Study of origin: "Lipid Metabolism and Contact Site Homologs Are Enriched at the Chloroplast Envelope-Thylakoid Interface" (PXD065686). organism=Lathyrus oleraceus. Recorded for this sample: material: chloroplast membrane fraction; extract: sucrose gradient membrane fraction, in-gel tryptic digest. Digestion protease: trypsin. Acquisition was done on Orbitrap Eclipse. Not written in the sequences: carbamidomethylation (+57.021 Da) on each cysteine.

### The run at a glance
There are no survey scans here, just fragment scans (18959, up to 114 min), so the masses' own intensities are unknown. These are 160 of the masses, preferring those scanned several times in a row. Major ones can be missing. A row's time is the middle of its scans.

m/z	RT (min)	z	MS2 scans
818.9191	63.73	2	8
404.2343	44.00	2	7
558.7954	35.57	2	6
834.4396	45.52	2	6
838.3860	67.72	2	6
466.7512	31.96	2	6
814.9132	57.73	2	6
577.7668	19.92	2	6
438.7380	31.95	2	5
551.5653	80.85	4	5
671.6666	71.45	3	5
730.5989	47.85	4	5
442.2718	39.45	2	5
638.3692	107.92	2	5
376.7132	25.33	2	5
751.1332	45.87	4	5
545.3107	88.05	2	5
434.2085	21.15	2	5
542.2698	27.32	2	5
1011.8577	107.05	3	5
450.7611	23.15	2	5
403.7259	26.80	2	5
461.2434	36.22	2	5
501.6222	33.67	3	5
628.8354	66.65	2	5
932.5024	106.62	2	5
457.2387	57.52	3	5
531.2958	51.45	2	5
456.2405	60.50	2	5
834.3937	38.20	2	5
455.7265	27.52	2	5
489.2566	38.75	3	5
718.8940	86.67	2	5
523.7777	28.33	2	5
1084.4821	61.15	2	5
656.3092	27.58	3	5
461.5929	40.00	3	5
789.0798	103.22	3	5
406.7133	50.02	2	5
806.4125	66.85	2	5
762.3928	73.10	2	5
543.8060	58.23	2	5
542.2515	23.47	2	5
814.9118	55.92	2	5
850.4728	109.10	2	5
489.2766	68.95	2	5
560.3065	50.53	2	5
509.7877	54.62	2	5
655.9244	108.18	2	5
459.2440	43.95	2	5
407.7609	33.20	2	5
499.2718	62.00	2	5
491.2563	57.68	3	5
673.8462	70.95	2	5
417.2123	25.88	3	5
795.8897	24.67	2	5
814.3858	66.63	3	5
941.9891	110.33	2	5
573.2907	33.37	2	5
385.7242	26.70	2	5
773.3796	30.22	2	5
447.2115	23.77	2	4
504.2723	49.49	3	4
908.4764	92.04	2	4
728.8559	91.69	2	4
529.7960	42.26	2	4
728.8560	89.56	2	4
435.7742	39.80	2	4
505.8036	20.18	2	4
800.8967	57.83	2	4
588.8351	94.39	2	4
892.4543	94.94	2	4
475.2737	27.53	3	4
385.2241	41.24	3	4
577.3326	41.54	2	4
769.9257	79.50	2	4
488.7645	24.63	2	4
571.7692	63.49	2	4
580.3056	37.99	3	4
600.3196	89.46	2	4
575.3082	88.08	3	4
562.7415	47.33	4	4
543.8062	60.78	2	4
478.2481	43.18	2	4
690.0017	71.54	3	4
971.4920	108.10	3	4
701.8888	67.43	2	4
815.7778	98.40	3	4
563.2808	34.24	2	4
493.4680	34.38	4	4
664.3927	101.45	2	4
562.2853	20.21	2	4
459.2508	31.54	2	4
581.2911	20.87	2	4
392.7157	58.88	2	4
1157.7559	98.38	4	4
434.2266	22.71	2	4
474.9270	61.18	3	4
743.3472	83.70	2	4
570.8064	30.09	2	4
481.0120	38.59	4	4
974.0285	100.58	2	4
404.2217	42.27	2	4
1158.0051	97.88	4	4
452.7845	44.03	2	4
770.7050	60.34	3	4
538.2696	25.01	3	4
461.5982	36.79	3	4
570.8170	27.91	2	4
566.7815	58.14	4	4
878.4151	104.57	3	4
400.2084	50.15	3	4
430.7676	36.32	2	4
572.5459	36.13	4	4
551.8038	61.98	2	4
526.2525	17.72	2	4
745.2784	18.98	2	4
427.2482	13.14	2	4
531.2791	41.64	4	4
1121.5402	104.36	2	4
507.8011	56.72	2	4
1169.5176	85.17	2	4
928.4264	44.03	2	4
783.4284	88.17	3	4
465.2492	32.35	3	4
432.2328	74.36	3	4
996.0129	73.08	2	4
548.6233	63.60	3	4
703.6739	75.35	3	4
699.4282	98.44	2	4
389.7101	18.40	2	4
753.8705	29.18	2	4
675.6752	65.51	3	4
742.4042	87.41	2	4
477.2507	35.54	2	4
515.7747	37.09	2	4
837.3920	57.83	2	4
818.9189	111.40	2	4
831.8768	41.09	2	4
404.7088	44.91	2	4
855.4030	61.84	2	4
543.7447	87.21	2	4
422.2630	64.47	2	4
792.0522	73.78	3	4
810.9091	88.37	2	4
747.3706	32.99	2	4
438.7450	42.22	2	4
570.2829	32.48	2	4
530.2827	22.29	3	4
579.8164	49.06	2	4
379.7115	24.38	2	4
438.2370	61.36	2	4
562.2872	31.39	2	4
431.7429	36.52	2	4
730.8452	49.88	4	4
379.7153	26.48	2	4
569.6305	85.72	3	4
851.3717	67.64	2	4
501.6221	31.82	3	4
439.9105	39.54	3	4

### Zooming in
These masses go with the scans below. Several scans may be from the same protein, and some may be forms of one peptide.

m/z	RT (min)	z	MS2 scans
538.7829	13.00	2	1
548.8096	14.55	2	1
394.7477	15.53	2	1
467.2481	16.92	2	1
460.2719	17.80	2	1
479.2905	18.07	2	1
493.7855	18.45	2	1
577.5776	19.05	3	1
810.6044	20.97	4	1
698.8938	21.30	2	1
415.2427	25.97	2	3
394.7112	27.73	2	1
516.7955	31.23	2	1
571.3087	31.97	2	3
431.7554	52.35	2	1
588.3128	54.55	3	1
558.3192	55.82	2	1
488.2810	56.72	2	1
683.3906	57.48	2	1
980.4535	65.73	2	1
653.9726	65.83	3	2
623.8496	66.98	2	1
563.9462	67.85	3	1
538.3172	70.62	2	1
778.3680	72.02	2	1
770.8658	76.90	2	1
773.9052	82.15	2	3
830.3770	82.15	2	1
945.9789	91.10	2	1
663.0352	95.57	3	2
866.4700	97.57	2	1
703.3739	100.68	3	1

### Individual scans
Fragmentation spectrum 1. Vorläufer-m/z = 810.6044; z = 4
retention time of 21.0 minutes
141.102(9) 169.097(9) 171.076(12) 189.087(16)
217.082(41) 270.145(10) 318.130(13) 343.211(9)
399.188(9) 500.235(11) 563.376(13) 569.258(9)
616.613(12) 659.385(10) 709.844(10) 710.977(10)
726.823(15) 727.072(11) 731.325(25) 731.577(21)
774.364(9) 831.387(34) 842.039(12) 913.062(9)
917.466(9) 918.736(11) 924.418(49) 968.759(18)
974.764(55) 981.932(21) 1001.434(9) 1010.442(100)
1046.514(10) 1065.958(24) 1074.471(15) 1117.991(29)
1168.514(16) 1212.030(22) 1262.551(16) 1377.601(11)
Peak annotations: 343.211 y3, 659.385 y6, 917.466 y8, 1046.514 y9, 709.844 y12^2+, 774.364 y13^2+, 831.387 y14^2+, 924.418 y16^2+, 616.613 y16^3+, 981.932 y17^2+, 1010.442 y18^2+, 1074.471 y19^2+, 1117.991 y20^2+, 1168.514 y21^2+, 1212.030 y22^2+, 1262.551 y23^2+, 842.039 y23^3+, 1377.601 y25^2+, 918.736 y25^3+, 974.764 y27^3+, 731.325 y27^4+, 217.082 b2, 318.130 b3, 1001.434 y18-H2O^2+, 1065.958 y19-NH3^2+, 569.258 b6-H2O, 189.087 a2, 141.102 PA-CO internal, 169.097 PA internal, 270.145 TPA internal, 399.188 PATE internal, 500.235 PATET internal, 731.577 y27^4+ isotope
Best match: TDTPATETSTSQGDGENEEDKEEETSKAPR [almost certain]
From: Calnexin homolog (KIW84_071049, A0A9D4ZT44)

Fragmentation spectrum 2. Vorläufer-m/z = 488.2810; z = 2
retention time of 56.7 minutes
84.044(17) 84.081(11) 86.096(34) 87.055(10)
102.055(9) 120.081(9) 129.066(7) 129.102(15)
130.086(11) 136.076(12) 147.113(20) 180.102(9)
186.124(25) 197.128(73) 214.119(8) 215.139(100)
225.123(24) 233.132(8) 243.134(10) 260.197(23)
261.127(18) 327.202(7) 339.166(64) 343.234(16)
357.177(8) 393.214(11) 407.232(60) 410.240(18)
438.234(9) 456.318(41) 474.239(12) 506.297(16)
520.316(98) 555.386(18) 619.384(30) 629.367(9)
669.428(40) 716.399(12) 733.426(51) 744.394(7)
Peak annotations: 147.113 y1, 260.197 y2, 407.232 y3, 520.316 y4, 619.384 y5, 733.426 y6, 243.134 b2, 357.177 b3, 129.102 y1-H2O, 130.086 y1-NH3, 343.234 y3-CH4SO, 456.318 y4-CH4SO, 555.386 y5-CH4SO, 669.428 y6-CH4SO, 716.399 y6-NH3, 225.123 b2-H2O, 339.166 b3-H2O, 438.234 b4-H2O, 102.055 a1, 215.139 a2, 186.124 NV-CO internal, 214.119 NV internal, 233.132 IM[Oxidation]-CO internal, 261.127 IM[Oxidation] internal, 327.202 LNV internal, 474.239 NVIM[Oxidation] internal, 84.044 immonium E-H2O, 84.081 immonium K-NH3, 86.096 immonium L/I, 87.055 immonium N
Best match: ELNVIM[Oxidation]IK [almost certain]
From: Large ribosomal subunit protein uL3c (KIW84_050024, A0A9D4WIS6)

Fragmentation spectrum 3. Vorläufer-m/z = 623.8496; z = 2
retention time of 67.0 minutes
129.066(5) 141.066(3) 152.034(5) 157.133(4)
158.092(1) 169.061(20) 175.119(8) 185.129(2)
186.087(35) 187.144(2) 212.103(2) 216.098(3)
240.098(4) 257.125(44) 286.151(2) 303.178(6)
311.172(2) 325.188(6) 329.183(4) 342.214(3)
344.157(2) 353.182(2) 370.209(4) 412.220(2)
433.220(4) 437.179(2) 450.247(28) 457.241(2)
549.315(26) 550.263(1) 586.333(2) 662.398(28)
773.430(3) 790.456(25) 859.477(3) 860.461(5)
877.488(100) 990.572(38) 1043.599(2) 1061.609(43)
Peak annotations: 175.119 y1, 303.178 y2, 450.247 y3, 549.315 y4, 662.398 y5, 790.456 y6, 877.488 y7, 990.572 y8, 1061.609 y9, 186.087 b2, 257.125 b3, 370.209 b4, 457.241 b5, 286.151 y2-NH3, 433.220 y3-NH3, 773.430 y6-NH3, 859.477 y7-H2O, 860.461 y7-NH3, 1043.599 y9-H2O, 586.333 y10-H2O^2+, 169.061 b2-NH3, 240.098 b3-NH3, 353.182 b4-NH3, 158.092 a2, 342.214 a4, 157.133 AL-CO internal, 185.129 AL internal, 216.098 SQ internal, 311.172 LSQ-H2O internal, 329.183 LSQ internal
Best match: GQALSQLVFQR [almost certain]
From: Inactive ATP-dependent zinc metalloprotease FTSHI 1 (KIW84_070709, A0A9D4VH19)

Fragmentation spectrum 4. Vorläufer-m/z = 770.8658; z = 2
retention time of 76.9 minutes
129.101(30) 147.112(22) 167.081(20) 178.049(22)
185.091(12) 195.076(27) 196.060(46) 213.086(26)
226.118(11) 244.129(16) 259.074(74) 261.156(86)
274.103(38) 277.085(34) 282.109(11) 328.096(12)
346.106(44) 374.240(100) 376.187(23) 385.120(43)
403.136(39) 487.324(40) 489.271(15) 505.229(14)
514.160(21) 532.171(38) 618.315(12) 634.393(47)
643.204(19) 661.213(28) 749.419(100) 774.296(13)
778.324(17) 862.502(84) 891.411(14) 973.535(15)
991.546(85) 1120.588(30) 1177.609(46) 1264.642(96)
Peak annotations: 147.112 y1, 261.156 y2, 374.240 y3, 487.324 y4, 634.393 y5, 749.419 y6, 862.502 y7, 991.546 y8, 1120.588 y9, 1177.609 y10, 1264.642 y11, 277.085 b2, 129.101 y1-H2O, 244.129 y2-NH3, 973.535 y8-H2O, 213.086 b2-CH4SO, 259.074 b2-H2O, 346.106 b3-H2O, 532.171 b5-H2O, 661.213 b6-H2O, 774.296 b7-H2O, 274.103 SGE internal, 376.187 IDF internal, 489.271 IDFI internal, 505.229 EIDF internal
Best match: EM[Oxidation]SGEEIDFILNK [almost certain]
From: Inactive ATP-dependent zinc metalloprotease FTSHI 1 (KIW84_070709, A0A9D4VH19)

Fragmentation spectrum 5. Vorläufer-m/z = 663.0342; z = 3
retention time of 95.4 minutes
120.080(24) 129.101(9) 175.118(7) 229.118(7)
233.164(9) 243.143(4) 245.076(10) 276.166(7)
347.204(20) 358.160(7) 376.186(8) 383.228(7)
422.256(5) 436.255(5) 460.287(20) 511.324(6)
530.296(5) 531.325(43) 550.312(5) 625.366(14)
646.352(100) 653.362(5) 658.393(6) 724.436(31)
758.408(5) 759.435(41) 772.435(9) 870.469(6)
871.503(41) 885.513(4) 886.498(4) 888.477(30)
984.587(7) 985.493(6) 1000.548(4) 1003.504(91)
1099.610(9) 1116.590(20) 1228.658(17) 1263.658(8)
Peak annotations: 175.118 y1, 276.166 y2, 347.204 y3, 460.287 y4, 531.325 y5, 646.352 y6, 759.435 y7, 888.477 y8, 1003.504 y9, 1116.590 y10, 1263.658 y11, 625.366 b6, 724.436 b7, 871.503 b8, 436.255 b8^2+, 984.587 b9, 1099.610 b10, 550.312 b10^2+, 1228.658 b11, 870.469 y8-H2O, 985.493 y9-H2O, 229.118 ID internal, 243.143 NK internal, 245.076 DE internal, 358.160 IDE internal, 376.186 FID internal, 383.228 PSVV internal, 530.296 PSVVF internal, 120.080 immonium F
Best match: VNKPSVVFIDEIDALATR [almost certain]
From: Inactive ATP-dependent zinc metalloprotease FTSHI 1 (KIW84_070709, A0A9D4VH19)

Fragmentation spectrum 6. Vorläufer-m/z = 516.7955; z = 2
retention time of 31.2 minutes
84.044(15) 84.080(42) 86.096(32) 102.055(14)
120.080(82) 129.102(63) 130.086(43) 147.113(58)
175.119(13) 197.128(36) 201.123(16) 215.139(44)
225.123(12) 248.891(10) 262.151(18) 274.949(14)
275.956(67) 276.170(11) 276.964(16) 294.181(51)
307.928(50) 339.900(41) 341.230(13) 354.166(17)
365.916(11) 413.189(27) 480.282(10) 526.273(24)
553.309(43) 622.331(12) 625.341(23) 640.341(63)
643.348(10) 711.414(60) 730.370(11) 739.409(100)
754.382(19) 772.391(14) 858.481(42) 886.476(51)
Peak annotations: 147.113 y1, 294.181 y2, 480.282 y4, 341.230 b3, 553.309 b5, 640.341 b6, 739.409 b7, 886.476 b8, 129.102 y1-H2O, 130.086 y1-NH3, 276.170 y2-H2O, 622.331 b6-H2O, 711.414 a7, 858.481 a8, 84.080 immonium K-NH3, 86.096 immonium L/I, 120.080 immonium F
Best match: LARPDSVFK [almost certain]
From: monogalactosyldiacylglycerol synthase (KIW84_060695, A0A9D4W2X5)

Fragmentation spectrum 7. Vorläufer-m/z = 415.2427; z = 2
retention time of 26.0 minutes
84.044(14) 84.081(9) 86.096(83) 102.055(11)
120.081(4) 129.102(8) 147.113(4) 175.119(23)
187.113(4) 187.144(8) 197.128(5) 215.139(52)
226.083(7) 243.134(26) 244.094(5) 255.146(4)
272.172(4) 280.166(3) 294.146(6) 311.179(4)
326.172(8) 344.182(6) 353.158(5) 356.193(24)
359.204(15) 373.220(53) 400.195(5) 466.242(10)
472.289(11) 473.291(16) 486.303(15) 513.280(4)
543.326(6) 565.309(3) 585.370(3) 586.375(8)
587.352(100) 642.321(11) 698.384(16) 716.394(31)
Peak annotations: 175.119 y1, 373.220 y3, 486.303 y4, 587.352 y5, 716.394 y6, 243.134 b2, 344.182 b3, 356.193 y3-NH3, 698.384 y6-H2O, 326.172 b3-H2O, 215.139 a2, 84.044 immonium E-H2O, 86.096 immonium L/I, 102.055 immonium E
Best match: LETLPTR [almost certain]
From: Large ribosomal subunit protein uL10c (KIW84_040229, A0A9D4X4R9)

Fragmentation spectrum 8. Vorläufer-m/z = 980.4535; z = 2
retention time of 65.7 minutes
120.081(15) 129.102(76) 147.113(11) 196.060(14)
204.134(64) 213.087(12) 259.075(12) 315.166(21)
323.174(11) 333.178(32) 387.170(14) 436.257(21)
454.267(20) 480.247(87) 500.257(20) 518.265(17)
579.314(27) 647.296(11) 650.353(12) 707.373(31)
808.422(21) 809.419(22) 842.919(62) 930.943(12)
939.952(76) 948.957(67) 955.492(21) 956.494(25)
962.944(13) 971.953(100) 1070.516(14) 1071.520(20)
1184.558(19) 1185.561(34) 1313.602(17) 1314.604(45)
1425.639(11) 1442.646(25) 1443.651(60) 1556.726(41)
Peak annotations: 147.113 y1, 204.134 y2, 333.178 y3, 480.247 y4, 579.314 y5, 650.353 y6, 707.373 y7, 808.422 y8, 955.492 y9, 1070.516 y10, 1184.558 y11, 1313.602 y12, 1442.646 y13, 518.265 b4, 129.102 y1-H2O, 315.166 y3-H2O, 213.087 b2-CH4SO, 259.075 b2-H2O, 387.170 b3-H2O, 454.267 b4-CH4SO, 500.257 b4-H2O, 120.081 immonium F, 809.419 y8 isotope
Best match: EM[Oxidation]KLEENDFTGAVFEGK [almost certain]
From: Large ribosomal subunit protein uL10c (KIW84_040229, A0A9D4X4R9)

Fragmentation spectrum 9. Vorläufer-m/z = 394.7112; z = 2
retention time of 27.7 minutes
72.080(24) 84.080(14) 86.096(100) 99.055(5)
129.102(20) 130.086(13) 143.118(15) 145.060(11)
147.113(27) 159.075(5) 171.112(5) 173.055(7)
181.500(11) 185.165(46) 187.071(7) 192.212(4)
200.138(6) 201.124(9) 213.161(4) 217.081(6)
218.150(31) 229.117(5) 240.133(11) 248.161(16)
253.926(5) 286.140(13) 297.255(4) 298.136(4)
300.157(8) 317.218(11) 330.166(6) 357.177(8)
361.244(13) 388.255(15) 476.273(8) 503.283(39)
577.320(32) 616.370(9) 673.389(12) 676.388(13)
Peak annotations: 147.113 y1, 503.283 y4, 616.370 y5, 673.389 y6, 173.055 b2, 286.140 b3, 129.102 y1-H2O, 130.086 y1-NH3, 145.060 a2, 357.177 INE internal, 84.080 immonium K-NH3, 86.096 immonium L/I
Best match: DGINEIK [less likely]; or DGLNEIK [less likely]
These differ only by I and L, which have the same mass.
From: isoamylase (KIW84_070604, A0A9D4ZS23), if the peptide is right

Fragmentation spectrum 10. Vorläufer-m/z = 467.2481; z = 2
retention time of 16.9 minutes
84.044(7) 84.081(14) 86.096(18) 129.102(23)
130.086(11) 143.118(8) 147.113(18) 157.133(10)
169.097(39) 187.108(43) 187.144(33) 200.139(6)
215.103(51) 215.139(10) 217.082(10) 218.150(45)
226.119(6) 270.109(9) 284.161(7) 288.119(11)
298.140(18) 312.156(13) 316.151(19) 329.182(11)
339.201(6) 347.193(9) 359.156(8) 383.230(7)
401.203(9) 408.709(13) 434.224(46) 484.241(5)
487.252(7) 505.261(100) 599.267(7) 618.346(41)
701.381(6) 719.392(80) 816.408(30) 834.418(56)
Peak annotations: 147.113 y1, 218.150 y2, 347.193 y3, 434.224 y4, 505.261 y5, 618.346 y6, 719.392 y7, 834.418 y8, 215.103 b2, 316.151 b3, 129.102 y1-H2O, 130.086 y1-NH3, 200.139 y2-H2O, 329.182 y3-H2O, 487.252 y5-H2O, 701.381 y7-H2O, 816.408 y8-H2O, 408.709 y8-H2O^2+, 298.140 b3-H2O, 187.108 a2, 187.144 TL-CO internal, 215.139 TL internal, 217.082 DT internal, 270.109 ASE-H2O internal, 288.119 ASE internal, 359.156 ASEA internal, 401.203 DTLA internal, 84.044 immonium E-H2O, 84.081 immonium K-NH3, 86.096 immonium L/I
Best match: VDTLASEAK [almost certain]
From: Variant 2, succinate dehydrogenase (KIW84_073334, A0A9D4VQX5)

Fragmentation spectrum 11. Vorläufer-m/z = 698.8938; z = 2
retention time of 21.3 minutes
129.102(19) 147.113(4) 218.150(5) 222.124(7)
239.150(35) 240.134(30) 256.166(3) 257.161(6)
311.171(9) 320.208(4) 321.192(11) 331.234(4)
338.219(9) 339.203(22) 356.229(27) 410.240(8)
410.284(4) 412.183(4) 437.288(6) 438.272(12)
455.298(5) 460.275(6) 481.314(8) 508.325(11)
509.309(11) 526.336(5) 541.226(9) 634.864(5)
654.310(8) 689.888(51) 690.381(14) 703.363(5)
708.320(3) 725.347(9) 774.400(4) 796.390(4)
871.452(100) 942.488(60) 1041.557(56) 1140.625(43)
Peak annotations: 147.113 y1, 218.150 y2, 331.234 y3, 460.275 y4, 703.363 y6, 774.400 y7, 871.452 y8, 942.488 y9, 1041.557 y10, 1140.625 y11, 634.864 y12^2+, 257.161 b2, 356.229 b3, 455.298 b4, 526.336 b5, 129.102 y1-H2O, 239.150 b2-H2O, 240.134 b2-NH3, 338.219 b3-H2O, 339.203 b3-NH3, 437.288 b4-H2O, 438.272 b4-NH3, 508.325 b5-H2O, 509.309 b5-NH3, 689.888 precursor-H2O^2+, 690.381 precursor-NH3^2+, 412.183 PANE internal, 541.226 PANEE internal, 654.310 PANEEL internal
Best match: QKVVAPANEELAK [almost certain]
From: Chlorophyll a-b binding protein, chloroplastic (KIW84_013191, A0A9D5GXR9)

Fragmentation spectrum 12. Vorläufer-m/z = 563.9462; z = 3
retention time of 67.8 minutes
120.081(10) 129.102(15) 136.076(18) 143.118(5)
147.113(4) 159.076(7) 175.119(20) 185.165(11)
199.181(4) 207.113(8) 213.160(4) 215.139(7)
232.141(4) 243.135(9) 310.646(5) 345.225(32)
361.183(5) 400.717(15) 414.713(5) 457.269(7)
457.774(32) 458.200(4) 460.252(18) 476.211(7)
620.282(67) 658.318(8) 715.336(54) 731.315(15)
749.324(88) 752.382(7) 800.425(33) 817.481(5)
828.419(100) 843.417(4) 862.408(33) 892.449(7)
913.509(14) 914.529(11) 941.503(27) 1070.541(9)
Peak annotations: 175.119 y1, 345.225 y3, 460.252 y4, 620.282 y5, 310.646 y5^2+, 749.324 y6, 862.408 y7, 752.382 y13^2+, 458.200 b4, 658.318 b6, 715.336 b7, 828.419 b8, 414.713 b8^2+, 941.503 b9, 1070.541 b10, 731.315 y6-H2O, 159.076 a2, 800.425 a8, 913.509 a9, 215.139 LE-CO internal, 243.135 LE internal
Best match: DADRVTGLLECDGIR [almost certain]
From: Septum site-determining protein minD chloroplastic (KIW84_012691, A0A9D5GWZ4)

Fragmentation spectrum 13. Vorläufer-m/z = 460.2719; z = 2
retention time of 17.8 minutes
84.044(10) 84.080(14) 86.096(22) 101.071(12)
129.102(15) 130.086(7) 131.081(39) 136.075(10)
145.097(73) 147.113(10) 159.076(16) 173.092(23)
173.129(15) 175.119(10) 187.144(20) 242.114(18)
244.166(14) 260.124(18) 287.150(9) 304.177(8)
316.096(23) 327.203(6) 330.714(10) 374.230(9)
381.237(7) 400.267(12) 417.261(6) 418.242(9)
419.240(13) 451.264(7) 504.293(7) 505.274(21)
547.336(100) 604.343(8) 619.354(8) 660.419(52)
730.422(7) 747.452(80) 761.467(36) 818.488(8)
Peak annotations: 147.113 y1, 244.166 y2, 400.267 y3, 547.336 y4, 660.419 y5, 330.714 y5^2+, 747.452 y6, 374.230 y6^2+, 818.488 y7, 173.092 b2, 260.124 b3, 129.102 y1-H2O, 130.086 y1-NH3, 730.422 y6-NH3, 242.114 b3-H2O, 145.097 a2, 451.264 precursor-H2O^2+, 131.081 AS-CO internal, 159.076 AS internal, 304.177 FR internal, 417.261 IFR internal, 504.293 SIFR internal, 84.080 immonium K-NH3, 86.096 immonium L/I
Best match: TASIFRPK [highly likely]
From: Serine hydroxymethyltransferase (KIW84_015154, A0A9D5H0J0)

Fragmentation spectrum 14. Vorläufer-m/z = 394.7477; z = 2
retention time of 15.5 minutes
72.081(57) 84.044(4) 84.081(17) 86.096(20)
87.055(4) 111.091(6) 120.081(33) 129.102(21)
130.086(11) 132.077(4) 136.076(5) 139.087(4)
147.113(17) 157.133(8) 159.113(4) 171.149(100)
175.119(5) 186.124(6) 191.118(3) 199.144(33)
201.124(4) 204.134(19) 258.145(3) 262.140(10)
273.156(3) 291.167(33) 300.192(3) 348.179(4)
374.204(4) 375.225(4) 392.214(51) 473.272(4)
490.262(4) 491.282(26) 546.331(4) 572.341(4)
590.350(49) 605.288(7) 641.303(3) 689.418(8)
Peak annotations: 147.113 y1, 204.134 y2, 291.167 y3, 392.214 y4, 491.282 y5, 590.350 y6, 689.418 y7, 199.144 b2, 129.102 y1-H2O, 130.086 y1-NH3, 186.124 y2-H2O, 273.156 y3-H2O, 374.204 y4-H2O, 473.272 y5-H2O, 572.341 y6-H2O, 171.149 a2, 201.124 VT internal, 300.192 VVT internal, 72.081 immonium V, 84.081 immonium K-NH3
Best match: VVVVTSGK [almost certain]
From: Septum site-determining protein minD chloroplastic (KIW84_012691, A0A9D5GWZ4)

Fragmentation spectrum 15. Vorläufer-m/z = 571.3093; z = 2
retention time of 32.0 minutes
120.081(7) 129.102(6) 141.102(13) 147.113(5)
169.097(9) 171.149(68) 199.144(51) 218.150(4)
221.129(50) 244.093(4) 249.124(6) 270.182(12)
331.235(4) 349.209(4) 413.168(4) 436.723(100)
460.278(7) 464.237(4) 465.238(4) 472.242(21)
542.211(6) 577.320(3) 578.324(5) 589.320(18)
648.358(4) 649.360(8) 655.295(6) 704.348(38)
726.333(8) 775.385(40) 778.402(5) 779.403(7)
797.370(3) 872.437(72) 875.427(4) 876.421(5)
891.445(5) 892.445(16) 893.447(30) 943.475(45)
Relative to scan 11, this peptide measures about 255.17 Da lighter. The peaks in common include scan 11's y1, y2, y3 and y4.
Peak annotations: 147.113 y1, 218.150 y2, 331.235 y3, 460.278 y4, 589.320 y5, 704.348 y6, 775.385 y7, 872.437 y8, 436.723 y8^2+, 943.475 y9, 472.242 y9^2+, 199.144 b2, 270.182 b3, 129.102 y1-H2O, 171.149 a2, 141.102 AP-CO internal, 169.097 AP internal, 413.168 PAN[Deamidated]E internal, 542.211 PAN[Deamidated]EE internal, 655.295 PAN[Deamidated]EEL internal
Best match: VVAPAN[Deamidated]EELAK [almost certain]
From: Chlorophyll a-b binding protein, chloroplastic (KIW84_013191, A0A9D5GXR9)

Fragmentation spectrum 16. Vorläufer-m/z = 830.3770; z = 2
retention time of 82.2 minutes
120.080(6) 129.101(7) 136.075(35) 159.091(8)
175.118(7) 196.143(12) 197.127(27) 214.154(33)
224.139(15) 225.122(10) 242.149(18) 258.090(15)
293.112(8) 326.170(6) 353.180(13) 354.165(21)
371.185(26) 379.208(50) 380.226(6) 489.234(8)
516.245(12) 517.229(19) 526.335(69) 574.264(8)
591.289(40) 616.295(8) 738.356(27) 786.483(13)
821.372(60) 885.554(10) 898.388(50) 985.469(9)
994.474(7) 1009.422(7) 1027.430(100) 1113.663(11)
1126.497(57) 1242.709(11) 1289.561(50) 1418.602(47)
Peak annotations: 175.118 y1, 379.208 y3, 591.289 y5, 738.356 y6, 898.388 y7, 1027.430 y8, 1126.497 y9, 1289.561 y10, 1418.602 y11, 242.149 b2, 574.264 y5-NH3, 1009.422 y8-H2O, 224.139 b2-H2O, 225.122 b2-NH3, 353.180 b3-H2O, 354.165 b3-NH3, 516.245 b4-H2O, 517.229 b4-NH3, 616.295 b5-NH3, 214.154 a2, 821.372 precursor-H2O^2+, 293.112 EY internal, 120.080 immonium F, 136.075 immonium Y
Best match: QLEYVECFPDGFR [almost certain]
From: Vitamin K epoxide reductase domain-containing protein (KIW84_024406, A0A9D4YFM1)

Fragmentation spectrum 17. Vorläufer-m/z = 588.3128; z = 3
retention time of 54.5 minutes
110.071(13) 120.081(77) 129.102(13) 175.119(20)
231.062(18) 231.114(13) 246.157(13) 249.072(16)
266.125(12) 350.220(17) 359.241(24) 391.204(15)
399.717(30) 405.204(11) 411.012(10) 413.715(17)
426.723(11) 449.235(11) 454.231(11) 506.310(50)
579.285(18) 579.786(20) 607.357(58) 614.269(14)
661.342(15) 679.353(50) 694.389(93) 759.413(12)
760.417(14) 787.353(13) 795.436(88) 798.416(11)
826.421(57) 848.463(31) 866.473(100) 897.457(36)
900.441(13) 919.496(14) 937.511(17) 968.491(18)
Peak annotations: 175.119 y1, 246.157 y2, 359.241 y3, 506.310 y4, 607.357 y5, 694.389 y6, 795.436 y7, 866.473 y8, 937.511 y9, 350.220 b3, 679.353 b6, 826.421 b7, 413.715 b7^2+, 897.457 b8, 449.235 b8^2+, 968.491 b9, 848.463 y8-H2O, 919.496 y9-H2O, 661.342 b6-H2O, 405.204 b7-NH3^2+, 266.125 HQ internal, 110.071 immonium H, 120.081 immonium F
Best match: LVHQSNFAATSTFIAR [almost certain]
From: monogalactosyldiacylglycerol synthase (KIW84_060695, A0A9D4W2X5)

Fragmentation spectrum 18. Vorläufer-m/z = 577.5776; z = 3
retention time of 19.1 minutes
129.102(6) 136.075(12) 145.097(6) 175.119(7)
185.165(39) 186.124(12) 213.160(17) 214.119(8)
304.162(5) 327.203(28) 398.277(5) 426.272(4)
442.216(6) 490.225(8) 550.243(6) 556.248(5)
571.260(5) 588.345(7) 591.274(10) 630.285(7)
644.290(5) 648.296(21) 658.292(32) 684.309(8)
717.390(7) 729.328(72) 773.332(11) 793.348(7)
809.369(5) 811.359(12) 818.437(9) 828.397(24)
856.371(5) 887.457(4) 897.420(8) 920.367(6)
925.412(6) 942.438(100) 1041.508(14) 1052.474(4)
Peak annotations: 175.119 y1, 304.162 y2, 490.225 y4, 591.274 y5, 648.296 y6, 811.359 y7, 644.290 b6, 773.332 b7, 920.367 b8, 630.285 y6-H2O, 793.348 y7-H2O, 856.371 b8-CH4SO, 556.248 precursor-CH4SO^3+, 136.075 immonium Y
Best match: DGEKVDEM[Oxidation]YGTGEER [almost certain]
From: Thioredoxin domain-containing protein (KIW84_031585, A0A9D4XQW7)

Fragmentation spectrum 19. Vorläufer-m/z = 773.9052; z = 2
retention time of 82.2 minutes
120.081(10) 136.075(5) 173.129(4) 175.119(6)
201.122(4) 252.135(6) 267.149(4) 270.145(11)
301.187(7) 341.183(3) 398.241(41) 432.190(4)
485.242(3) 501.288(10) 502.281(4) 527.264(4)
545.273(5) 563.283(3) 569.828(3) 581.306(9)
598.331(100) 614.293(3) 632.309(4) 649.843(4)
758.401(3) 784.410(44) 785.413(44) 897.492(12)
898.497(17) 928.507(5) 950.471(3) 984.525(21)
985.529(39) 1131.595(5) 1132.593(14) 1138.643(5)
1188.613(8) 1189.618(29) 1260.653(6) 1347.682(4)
Peak annotations: 175.119 y1, 598.331 y5, 784.410 y6, 897.492 y7, 984.525 y8, 1131.595 y9, 1188.613 y10, 201.122 b2, 563.283 b6, 581.306 y5-NH3, 270.145 b3-H2O, 341.183 b4-H2O, 545.273 b6-H2O, 632.309 b7-H2O, 173.129 a2, 120.081 immonium F, 785.413 y6 isotope
Best match: LSSAGFSIWPPTQR [almost certain]
From: WPP domain-containing protein (KIW84_051413, A0A9D4WM09)

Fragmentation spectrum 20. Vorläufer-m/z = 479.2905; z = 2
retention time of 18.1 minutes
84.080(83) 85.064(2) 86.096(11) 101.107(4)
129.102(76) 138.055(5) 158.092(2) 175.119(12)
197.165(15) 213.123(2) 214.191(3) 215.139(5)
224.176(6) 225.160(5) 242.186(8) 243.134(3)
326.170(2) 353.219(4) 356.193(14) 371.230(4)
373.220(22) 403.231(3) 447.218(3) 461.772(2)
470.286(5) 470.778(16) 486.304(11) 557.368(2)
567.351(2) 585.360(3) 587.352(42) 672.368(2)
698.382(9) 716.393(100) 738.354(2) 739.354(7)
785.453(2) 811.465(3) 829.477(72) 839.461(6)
Compared with scan 7, this peptide measures about 128.10 Da heavier. The peaks in common include that scan's y1, y3, y4, y5 and y6. Shifted by that mass: that scan's b2 to 371.230 (b3 here).
Peak annotations: 175.119 y1, 373.220 y3, 486.304 y4, 587.352 y5, 716.393 y6, 829.477 y7, 242.186 b2, 371.230 b3, 585.360 b5, 158.092 y1-NH3, 356.193 y3-NH3, 698.382 y6-H2O, 811.465 y7-H2O, 224.176 b2-H2O, 225.160 b2-NH3, 353.219 b3-H2O, 567.351 b5-H2O, 101.107 a1, 214.191 a2, 557.368 a5, 470.286 precursor-H2O^2+, 470.778 precursor-NH3^2+, 215.139 TL internal, 243.134 LE internal, 84.080 immonium K-NH3, 86.096 immonium L/I
Best match: KLETLPTR [almost certain]
From: Large ribosomal subunit protein uL10c (KIW84_040229, A0A9D4X4R9)

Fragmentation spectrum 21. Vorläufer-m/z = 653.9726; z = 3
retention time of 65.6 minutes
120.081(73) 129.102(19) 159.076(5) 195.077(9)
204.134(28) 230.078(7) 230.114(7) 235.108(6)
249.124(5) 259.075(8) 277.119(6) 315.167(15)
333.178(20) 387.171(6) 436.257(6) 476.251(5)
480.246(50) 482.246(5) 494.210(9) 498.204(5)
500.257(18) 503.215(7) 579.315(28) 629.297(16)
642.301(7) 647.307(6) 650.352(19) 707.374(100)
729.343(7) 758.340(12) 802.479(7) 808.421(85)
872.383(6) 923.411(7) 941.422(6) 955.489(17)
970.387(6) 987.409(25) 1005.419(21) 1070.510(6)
Same neutral mass as scan 8, at another charge and at about the same time. Recurring here: that scan's y3, y4, y5, y6, y7, y8, y9 and y10.
Peak annotations: 204.134 y2, 333.178 y3, 480.246 y4, 579.315 y5, 650.352 y6, 707.374 y7, 808.421 y8, 955.489 y9, 1070.510 y10, 647.307 b5, 1005.419 b8, 503.215 b8^2+, 129.102 y1-H2O, 315.167 y3-H2O, 259.075 b2-H2O, 387.171 b3-H2O, 500.257 b4-H2O, 629.297 b5-H2O, 758.340 b6-H2O, 872.383 b7-H2O, 941.422 b8-CH4SO, 987.409 b8-H2O, 494.210 b8-H2O^2+, 159.076 TG internal, 230.078 ND internal, 230.114 TGA internal, 249.124 FT internal, 277.119 FE internal, 120.081 immonium F
Best match: EM[Oxidation]KLEENDFTGAVFEGK [almost certain]
From: Large ribosomal subunit protein uL10c (KIW84_040229, A0A9D4X4R9)

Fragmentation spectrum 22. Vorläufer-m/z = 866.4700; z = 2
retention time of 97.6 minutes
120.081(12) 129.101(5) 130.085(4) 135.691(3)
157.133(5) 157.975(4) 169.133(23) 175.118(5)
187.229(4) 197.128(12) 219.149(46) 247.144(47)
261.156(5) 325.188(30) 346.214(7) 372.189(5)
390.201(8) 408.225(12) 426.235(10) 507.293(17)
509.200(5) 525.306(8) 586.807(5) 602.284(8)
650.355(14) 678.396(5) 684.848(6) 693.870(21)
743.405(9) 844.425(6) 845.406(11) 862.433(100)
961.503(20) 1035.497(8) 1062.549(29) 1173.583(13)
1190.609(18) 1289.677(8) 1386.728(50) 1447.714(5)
Peak annotations: 261.156 y2, 390.201 y3, 650.355 y5, 862.433 y7, 961.503 y8, 1062.549 y9, 1190.609 y10, 1289.677 y11, 1386.728 y12, 693.870 y12^2+, 743.405 y13^2+, 247.144 b2, 346.214 b3, 129.101 y1-H2O, 130.085 y1-NH3, 372.189 y3-H2O, 844.425 y7-H2O, 845.406 y7-NH3, 1173.583 y10-NH3, 586.807 y10-H2O^2+, 219.149 a2, 169.133 VP-CO internal, 197.128 VP internal, 325.188 PVQ internal, 426.235 PVQT internal, 525.306 PVQTV internal, 602.284 PDFLE internal, 120.081 immonium F
Best match: FVVPVQTVPDFLENK [almost certain]
From: FAD-binding domain-containing protein (KIW84_044010, A0A9D4XGN4)

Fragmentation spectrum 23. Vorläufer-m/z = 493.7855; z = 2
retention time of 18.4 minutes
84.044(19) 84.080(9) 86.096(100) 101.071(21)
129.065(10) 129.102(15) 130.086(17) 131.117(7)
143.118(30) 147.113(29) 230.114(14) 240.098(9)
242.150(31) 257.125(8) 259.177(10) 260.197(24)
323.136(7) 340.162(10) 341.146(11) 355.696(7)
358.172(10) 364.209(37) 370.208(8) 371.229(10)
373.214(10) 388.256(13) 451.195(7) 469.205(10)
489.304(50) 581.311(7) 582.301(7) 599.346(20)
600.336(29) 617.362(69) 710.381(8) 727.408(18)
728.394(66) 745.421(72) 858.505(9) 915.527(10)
Peak annotations: 147.113 y1, 260.197 y2, 388.256 y3, 489.304 y4, 617.362 y5, 745.421 y6, 373.214 y6^2+, 858.505 y7, 915.527 y8, 129.065 b2, 242.150 b3, 370.208 b4, 129.102 y1-H2O, 130.086 y1-NH3, 371.229 y3-NH3, 599.346 y5-H2O, 600.336 y5-NH3, 727.408 y6-H2O, 728.394 y6-NH3, 364.209 y6-H2O^2+, 101.071 a2, 230.114 QT internal, 257.125 QQ internal, 340.162 QQT-H2O internal, 358.172 QQT internal, 84.044 immonium Q-NH3, 84.080 immonium K-NH3, 86.096 immonium L/I
Best match: AGLQQTQIK [almost certain]
From: monogalactosyldiacylglycerol synthase (KIW84_060695, A0A9D4W2X5)

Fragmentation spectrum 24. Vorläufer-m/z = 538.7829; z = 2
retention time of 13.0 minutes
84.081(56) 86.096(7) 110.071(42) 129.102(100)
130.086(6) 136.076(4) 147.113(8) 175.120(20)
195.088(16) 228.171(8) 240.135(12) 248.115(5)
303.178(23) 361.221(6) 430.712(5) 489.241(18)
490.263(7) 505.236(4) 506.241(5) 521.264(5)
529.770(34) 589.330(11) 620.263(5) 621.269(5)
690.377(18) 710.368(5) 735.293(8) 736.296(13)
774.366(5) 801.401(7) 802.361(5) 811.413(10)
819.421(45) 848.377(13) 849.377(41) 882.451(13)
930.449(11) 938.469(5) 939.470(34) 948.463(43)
Peak annotations: 175.120 y1, 361.221 y3, 490.263 y4, 589.330 y5, 690.377 y6, 819.421 y7, 948.463 y8, 930.449 y8-H2O, 240.135 b2-H2O, 84.081 immonium K-NH3
Best match: KEETVESVR [almost certain]
From: Large ribosomal subunit protein uL10c (KIW84_040229, A0A9D4X4R9)

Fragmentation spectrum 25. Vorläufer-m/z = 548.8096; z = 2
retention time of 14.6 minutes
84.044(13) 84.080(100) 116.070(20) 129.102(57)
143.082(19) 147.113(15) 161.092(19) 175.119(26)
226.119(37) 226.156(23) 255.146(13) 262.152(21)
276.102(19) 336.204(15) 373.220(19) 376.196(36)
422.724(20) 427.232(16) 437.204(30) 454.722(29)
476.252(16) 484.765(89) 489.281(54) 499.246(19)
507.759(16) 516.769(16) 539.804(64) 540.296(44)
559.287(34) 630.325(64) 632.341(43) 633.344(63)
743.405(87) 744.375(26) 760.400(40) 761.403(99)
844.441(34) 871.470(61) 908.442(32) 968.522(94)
Peak annotations: 175.119 y1, 373.220 y3, 559.287 y5, 630.325 y6, 743.405 y7, 871.470 y8, 968.522 y9, 484.765 y9^2+, 226.156 b2, 255.146 y2-NH3, 427.232 y8-H2O^2+, 476.252 y9-NH3^2+, 336.204 b3-H2O, 539.804 precursor-H2O^2+, 540.296 precursor-NH3^2+, 226.119 PQ internal, 84.044 immonium E-H2O, 84.080 immonium K-NH3
Best match: KPQLAGETPR [almost certain]
From: Septum site-determining protein minD chloroplastic (KIW84_012691, A0A9D5GWZ4)

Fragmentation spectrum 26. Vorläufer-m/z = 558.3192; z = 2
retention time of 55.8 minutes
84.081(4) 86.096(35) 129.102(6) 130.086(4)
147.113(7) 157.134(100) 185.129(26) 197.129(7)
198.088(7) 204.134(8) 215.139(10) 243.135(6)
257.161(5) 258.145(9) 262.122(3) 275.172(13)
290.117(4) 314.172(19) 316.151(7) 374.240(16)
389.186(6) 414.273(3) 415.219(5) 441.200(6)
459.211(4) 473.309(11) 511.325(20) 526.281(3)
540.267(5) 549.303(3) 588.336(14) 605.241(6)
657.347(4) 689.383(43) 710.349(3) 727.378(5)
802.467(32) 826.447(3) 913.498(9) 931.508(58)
Peak annotations: 147.113 y1, 275.172 y2, 374.240 y3, 473.309 y4, 588.336 y5, 689.383 y6, 802.467 y7, 931.508 y8, 185.129 b2, 314.172 b3, 129.102 y1-H2O, 130.086 y1-NH3, 257.161 y2-H2O, 258.145 y2-NH3, 913.498 y8-H2O, 157.134 a2, 197.129 IT-H2O internal, 215.139 IT internal, 243.135 IE internal, 316.151 TDV internal, 415.219 TDVV internal, 459.211 EITD internal, 84.081 immonium K-NH3, 86.096 immonium L/I
Best match: AIEITDVVQK [almost certain]
From: Transmembrane protein (KIW84_034580, A0A9D5B4J9)

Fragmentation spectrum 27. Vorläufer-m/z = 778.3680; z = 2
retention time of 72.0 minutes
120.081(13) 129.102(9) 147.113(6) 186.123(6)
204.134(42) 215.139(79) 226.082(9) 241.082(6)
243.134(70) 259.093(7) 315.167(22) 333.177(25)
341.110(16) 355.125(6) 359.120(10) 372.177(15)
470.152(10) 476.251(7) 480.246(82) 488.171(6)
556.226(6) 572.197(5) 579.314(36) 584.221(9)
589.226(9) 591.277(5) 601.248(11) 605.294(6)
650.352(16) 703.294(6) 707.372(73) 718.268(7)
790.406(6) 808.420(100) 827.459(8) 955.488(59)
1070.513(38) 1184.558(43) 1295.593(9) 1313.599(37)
Compared with scan 8, this peptide measures about 404.17 Da lighter. Recurring here: that scan's y5, y6, y7, y8, y9, y10, y11 and y12.
Peak annotations: 147.113 y1, 204.134 y2, 333.177 y3, 480.246 y4, 579.314 y5, 650.352 y6, 707.372 y7, 808.420 y8, 955.488 y9, 1070.513 y10, 1184.558 y11, 1313.599 y12, 243.134 b2, 372.177 b3, 601.248 b5, 129.102 y1-H2O, 186.123 y2-H2O, 315.167 y3-H2O, 790.406 y8-H2O, 1295.593 y12-H2O, 584.221 b5-NH3, 215.139 a2, 241.082 EE-H2O internal, 259.093 EE internal, 341.110 END-H2O internal, 359.120 END internal, 120.081 immonium F
Best match: LEENDFTGAVFEGK [almost certain]
From: Large ribosomal subunit protein uL10c (KIW84_040229, A0A9D4X4R9)

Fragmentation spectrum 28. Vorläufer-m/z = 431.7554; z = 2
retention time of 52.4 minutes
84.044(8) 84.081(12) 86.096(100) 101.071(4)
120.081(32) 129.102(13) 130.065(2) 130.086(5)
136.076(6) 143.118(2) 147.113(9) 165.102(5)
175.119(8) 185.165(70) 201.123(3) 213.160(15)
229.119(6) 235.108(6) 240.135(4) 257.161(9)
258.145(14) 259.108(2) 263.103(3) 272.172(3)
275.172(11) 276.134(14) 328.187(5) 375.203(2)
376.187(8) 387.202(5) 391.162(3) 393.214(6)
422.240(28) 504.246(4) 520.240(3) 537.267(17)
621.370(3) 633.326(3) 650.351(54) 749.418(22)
Peak annotations: 147.113 y1, 275.172 y2, 422.240 y3, 537.267 y4, 650.351 y5, 749.418 y6, 213.160 b2, 129.102 y1-H2O, 130.086 y1-NH3, 257.161 y2-H2O, 258.145 y2-NH3, 520.240 y4-NH3, 633.326 y5-NH3, 185.165 a2, 201.123 LD-CO internal, 229.119 LD internal, 235.108 DF-CO internal, 263.103 DF internal, 276.134 FQ internal, 328.187 VLD internal, 376.187 LDF internal, 391.162 DFQ internal, 504.246 LDFQ internal, 84.044 immonium Q-NH3, 84.081 immonium K-NH3, 86.096 immonium L/I, 101.071 immonium Q, 120.081 immonium F
Best match: IVLDFQK [almost certain]
From: Uncharacterized protein (KIW84_055101, A0A9D4WX60)

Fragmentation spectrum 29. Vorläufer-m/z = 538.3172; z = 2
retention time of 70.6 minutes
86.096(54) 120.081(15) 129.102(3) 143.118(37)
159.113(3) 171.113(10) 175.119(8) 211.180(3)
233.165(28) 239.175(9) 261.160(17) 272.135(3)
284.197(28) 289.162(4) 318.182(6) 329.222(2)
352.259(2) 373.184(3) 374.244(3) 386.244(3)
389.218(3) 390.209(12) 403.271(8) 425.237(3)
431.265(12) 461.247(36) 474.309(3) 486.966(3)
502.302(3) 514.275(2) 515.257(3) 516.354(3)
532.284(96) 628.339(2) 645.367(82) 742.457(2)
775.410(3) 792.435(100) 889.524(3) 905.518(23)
Peak annotations: 175.119 y1, 289.162 y2, 390.209 y3, 461.247 y4, 532.284 y5, 645.367 y6, 792.435 y7, 905.518 y8, 171.113 b2, 284.197 b3, 431.265 b4, 272.135 y2-NH3, 373.184 y3-NH3, 514.275 y5-H2O, 515.257 y5-NH3, 628.339 y6-NH3, 775.410 y7-NH3, 143.118 a2, 403.271 a4, 233.165 IF-CO internal, 261.160 IF internal, 374.244 IIF internal, 86.096 immonium L/I, 120.081 immonium F
Best match: GIIFLAATNR [almost certain]
From: Inactive ATP-dependent zinc metalloprotease FTSHI 1 (KIW84_070709, A0A9D4VH19)

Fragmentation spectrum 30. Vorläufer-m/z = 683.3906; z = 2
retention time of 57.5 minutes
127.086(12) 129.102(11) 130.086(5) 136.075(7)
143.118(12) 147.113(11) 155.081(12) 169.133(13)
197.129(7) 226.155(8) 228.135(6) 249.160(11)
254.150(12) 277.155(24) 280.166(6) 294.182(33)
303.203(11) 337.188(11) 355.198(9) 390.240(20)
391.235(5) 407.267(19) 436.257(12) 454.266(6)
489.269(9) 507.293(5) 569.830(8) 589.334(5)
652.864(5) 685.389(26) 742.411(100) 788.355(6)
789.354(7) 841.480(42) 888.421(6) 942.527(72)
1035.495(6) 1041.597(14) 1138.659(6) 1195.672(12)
Peak annotations: 147.113 y1, 303.203 y3, 489.269 y5, 685.389 y7, 742.411 y8, 841.480 y9, 942.527 y10, 1041.597 y11, 1138.659 y12, 569.830 y12^2+, 1195.672 y13, 228.135 b3, 129.102 y1-H2O, 130.086 y1-NH3, 589.334 y13-H2O^2+, 507.293 b6-H2O, 143.118 a2, 127.086 GP-CO internal, 155.081 GP internal, 169.133 PV-CO internal, 197.129 PV internal, 254.150 VGP internal, 355.198 GPVT internal, 454.266 PVTVG internal
Best match: AVGPVTVGPVADGVK [almost certain]
From: Uncharacterized protein (KIW84_055101, A0A9D4WX60)

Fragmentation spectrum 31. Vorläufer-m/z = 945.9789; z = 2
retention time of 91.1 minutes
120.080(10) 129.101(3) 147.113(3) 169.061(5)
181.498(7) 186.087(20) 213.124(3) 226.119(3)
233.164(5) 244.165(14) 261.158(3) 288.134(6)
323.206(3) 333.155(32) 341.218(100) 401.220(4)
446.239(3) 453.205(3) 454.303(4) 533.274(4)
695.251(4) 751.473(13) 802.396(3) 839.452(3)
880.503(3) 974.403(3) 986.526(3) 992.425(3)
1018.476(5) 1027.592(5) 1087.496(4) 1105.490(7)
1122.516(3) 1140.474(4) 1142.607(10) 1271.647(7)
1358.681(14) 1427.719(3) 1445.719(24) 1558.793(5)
Peak annotations: 147.113 y1, 244.165 y2, 341.218 y3, 454.303 y4, 751.473 y7, 880.503 y8, 1027.592 y9, 1142.607 y10, 1271.647 y11, 1358.681 y12, 1445.719 y13, 1558.793 y14, 186.087 b2, 333.155 b3, 446.239 b4, 533.274 b5, 1140.474 b10, 129.101 y1-H2O, 323.206 y3-H2O, 1427.719 y13-H2O, 169.061 b2-NH3, 233.164 FL-CO internal, 261.158 FL internal, 120.080 immonium F
Best match: ANFLSSEDFEPSLIPPK [almost certain]
From: Calnexin homolog (KIW84_071049, A0A9D4ZT44)

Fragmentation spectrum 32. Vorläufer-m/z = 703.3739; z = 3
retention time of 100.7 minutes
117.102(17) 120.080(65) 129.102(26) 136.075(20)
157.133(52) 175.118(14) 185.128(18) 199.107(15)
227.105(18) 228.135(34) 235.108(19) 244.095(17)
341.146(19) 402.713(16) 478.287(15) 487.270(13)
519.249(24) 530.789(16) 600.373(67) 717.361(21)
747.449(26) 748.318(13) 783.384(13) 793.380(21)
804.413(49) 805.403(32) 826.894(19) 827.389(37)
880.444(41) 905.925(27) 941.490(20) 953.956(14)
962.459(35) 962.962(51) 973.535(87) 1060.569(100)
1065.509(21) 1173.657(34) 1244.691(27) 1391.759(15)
Peak annotations: 600.373 y5, 747.449 y6, 973.535 y8, 487.270 y8^2+, 1060.569 y9, 530.789 y9^2+, 1173.657 y10, 1244.691 y11, 1391.759 y12, 228.135 b2, 717.361 b6, 129.102 y1-H2O, 157.133 AI-CO internal, 185.128 AI internal, 199.107 PE-CO internal, 227.105 PE internal, 244.095 QD internal, 120.080 immonium F
Best match: VQDFLNFAISPEFPLKDK [highly likely]
From: Serine hydroxymethyltransferase (KIW84_015154, A0A9D5H0J0)

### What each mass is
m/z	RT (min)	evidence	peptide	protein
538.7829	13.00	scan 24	KEETVESVR	Large ribosomal subunit protein uL10c (A0A9D4X4R9)
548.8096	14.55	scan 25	KPQLAGETPR	Septum site-determining protein minD chloroplastic (A0A9D5GWZ4)
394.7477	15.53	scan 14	VVVVTSGK	Septum site-determining protein minD chloroplastic (A0A9D5GWZ4)
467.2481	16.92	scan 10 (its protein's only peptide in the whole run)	VDTLASEAK	Variant 2, succinate dehydrogenase (A0A9D4VQX5) (rests on one peptide)
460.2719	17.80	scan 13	TASIFRPK	Serine hydroxymethyltransferase (A0A9D5H0J0)
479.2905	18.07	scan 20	KLETLPTR	Large ribosomal subunit protein uL10c (A0A9D4X4R9)
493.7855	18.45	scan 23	AGLQQTQIK	monogalactosyldiacylglycerol synthase (A0A9D4W2X5)
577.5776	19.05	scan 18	DGEKVDEM[Oxidation]YGTGEER	Thioredoxin domain-containing protein (A0A9D4XQW7)
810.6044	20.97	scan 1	TDTPATETSTSQGDGENEEDKEEETSKAPR	Calnexin homolog (A0A9D4ZT44)
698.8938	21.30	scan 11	QKVVAPANEELAK	Chlorophyll a-b binding protein, chloroplastic (A0A9D5GXR9)
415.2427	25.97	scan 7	LETLPTR	Large ribosomal subunit protein uL10c (A0A9D4X4R9)
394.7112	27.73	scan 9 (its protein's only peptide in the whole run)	DGINEIK (only a guess)	isoamylase (A0A9D4ZS23), if the peptide is right (rests on one peptide)
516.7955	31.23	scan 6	LARPDSVFK	monogalactosyldiacylglycerol synthase (A0A9D4W2X5)
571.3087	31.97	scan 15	VVAPAN[Deamidated]EELAK	Chlorophyll a-b binding protein, chloroplastic (A0A9D5GXR9)
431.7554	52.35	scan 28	IVLDFQK	Uncharacterized protein (A0A9D4WX60)
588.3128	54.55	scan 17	LVHQSNFAATSTFIAR	monogalactosyldiacylglycerol synthase (A0A9D4W2X5)
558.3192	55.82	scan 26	AIEITDVVQK	Transmembrane protein (A0A9D5B4J9)
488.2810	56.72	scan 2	ELNVIM[Oxidation]IK	Large ribosomal subunit protein uL3c (A0A9D4WIS6)
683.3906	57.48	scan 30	AVGPVTVGPVADGVK	Uncharacterized protein (A0A9D4WX60)
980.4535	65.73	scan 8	EM[Oxidation]KLEENDFTGAVFEGK	Large ribosomal subunit protein uL10c (A0A9D4X4R9)
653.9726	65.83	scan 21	EM[Oxidation]KLEENDFTGAVFEGK	Large ribosomal subunit protein uL10c (A0A9D4X4R9)
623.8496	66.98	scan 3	GQALSQLVFQR	Inactive ATP-dependent zinc metalloprotease FTSHI 1 (A0A9D4VH19)
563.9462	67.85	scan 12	DADRVTGLLECDGIR	Septum site-determining protein minD chloroplastic (A0A9D5GWZ4)
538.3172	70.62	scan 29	GIIFLAATNR	Inactive ATP-dependent zinc metalloprotease FTSHI 1 (A0A9D4VH19)
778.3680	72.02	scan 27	LEENDFTGAVFEGK	Large ribosomal subunit protein uL10c (A0A9D4X4R9)
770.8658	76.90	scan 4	EM[Oxidation]SGEEIDFILNK	Inactive ATP-dependent zinc metalloprotease FTSHI 1 (A0A9D4VH19)
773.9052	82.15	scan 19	LSSAGFSIWPPTQR	WPP domain-containing protein (A0A9D4WM09)
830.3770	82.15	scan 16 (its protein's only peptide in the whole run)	QLEYVECFPDGFR	Vitamin K epoxide reductase domain-containing protein (A0A9D4YFM1) (rests on one peptide)
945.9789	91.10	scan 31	ANFLSSEDFEPSLIPPK	Calnexin homolog (A0A9D4ZT44)
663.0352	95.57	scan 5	VNKPSVVFIDEIDALATR	Inactive ATP-dependent zinc metalloprotease FTSHI 1 (A0A9D4VH19)
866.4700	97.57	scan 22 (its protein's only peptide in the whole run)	FVVPVQTVPDFLENK	FAD-binding domain-containing protein (A0A9D4XGN4) (rests on one peptide)
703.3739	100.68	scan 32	VQDFLNFAISPEFPLKDK	Serine hydroxymethyltransferase (A0A9D5H0J0)

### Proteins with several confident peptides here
- Scans 1 and 31: 2 peptides of Calnexin homolog (KIW84_071049, A0A9D4ZT44). These scans cover residues 211-227 and 503-532 of its 539 residues.
- Scans 3, 4, 5 and 29: 4 peptides of Inactive ATP-dependent zinc metalloprotease FTSHI 1 (KIW84_070709, A0A9D4VH19). These scans cover residues 496-513, 552-561, 707-717 and 864-876 of its 912 residues.
- Scans 6, 17 and 23: 3 peptides of monogalactosyldiacylglycerol synthase (KIW84_060695, A0A9D4W2X5). These scans cover residues 220-235, 311-319 and 503-511 of its 533 residues.
- Scans 7, 8, 20, 21, 24 and 27: 5 peptides of Large ribosomal subunit protein uL10c (KIW84_040229, A0A9D4X4R9). These scans cover residues 60-68, 154-170 and 179-186 of its 235 residues.
- Scans 11 and 15: 2 peptides of Chlorophyll a-b binding protein, chloroplastic (KIW84_013191, A0A9D5GXR9). These scans cover residues 57-69 of its 288 residues.
- Scans 12, 14 and 25: 3 peptides of Septum site-determining protein minD chloroplastic (KIW84_012691, A0A9D5GWZ4). These scans cover residues 50-67 and 225-239 of its 337 residues.
- Scans 13 and 32: 2 peptides of Serine hydroxymethyltransferase (KIW84_015154, A0A9D5H0J0). These scans cover residues 235-242 and 481-498 of its 518 residues.
- Scans 28 and 30: 2 peptides of Uncharacterized protein (KIW84_055101, A0A9D4WX60). These scans cover residues 373-379 and 382-396 of its 674 residues.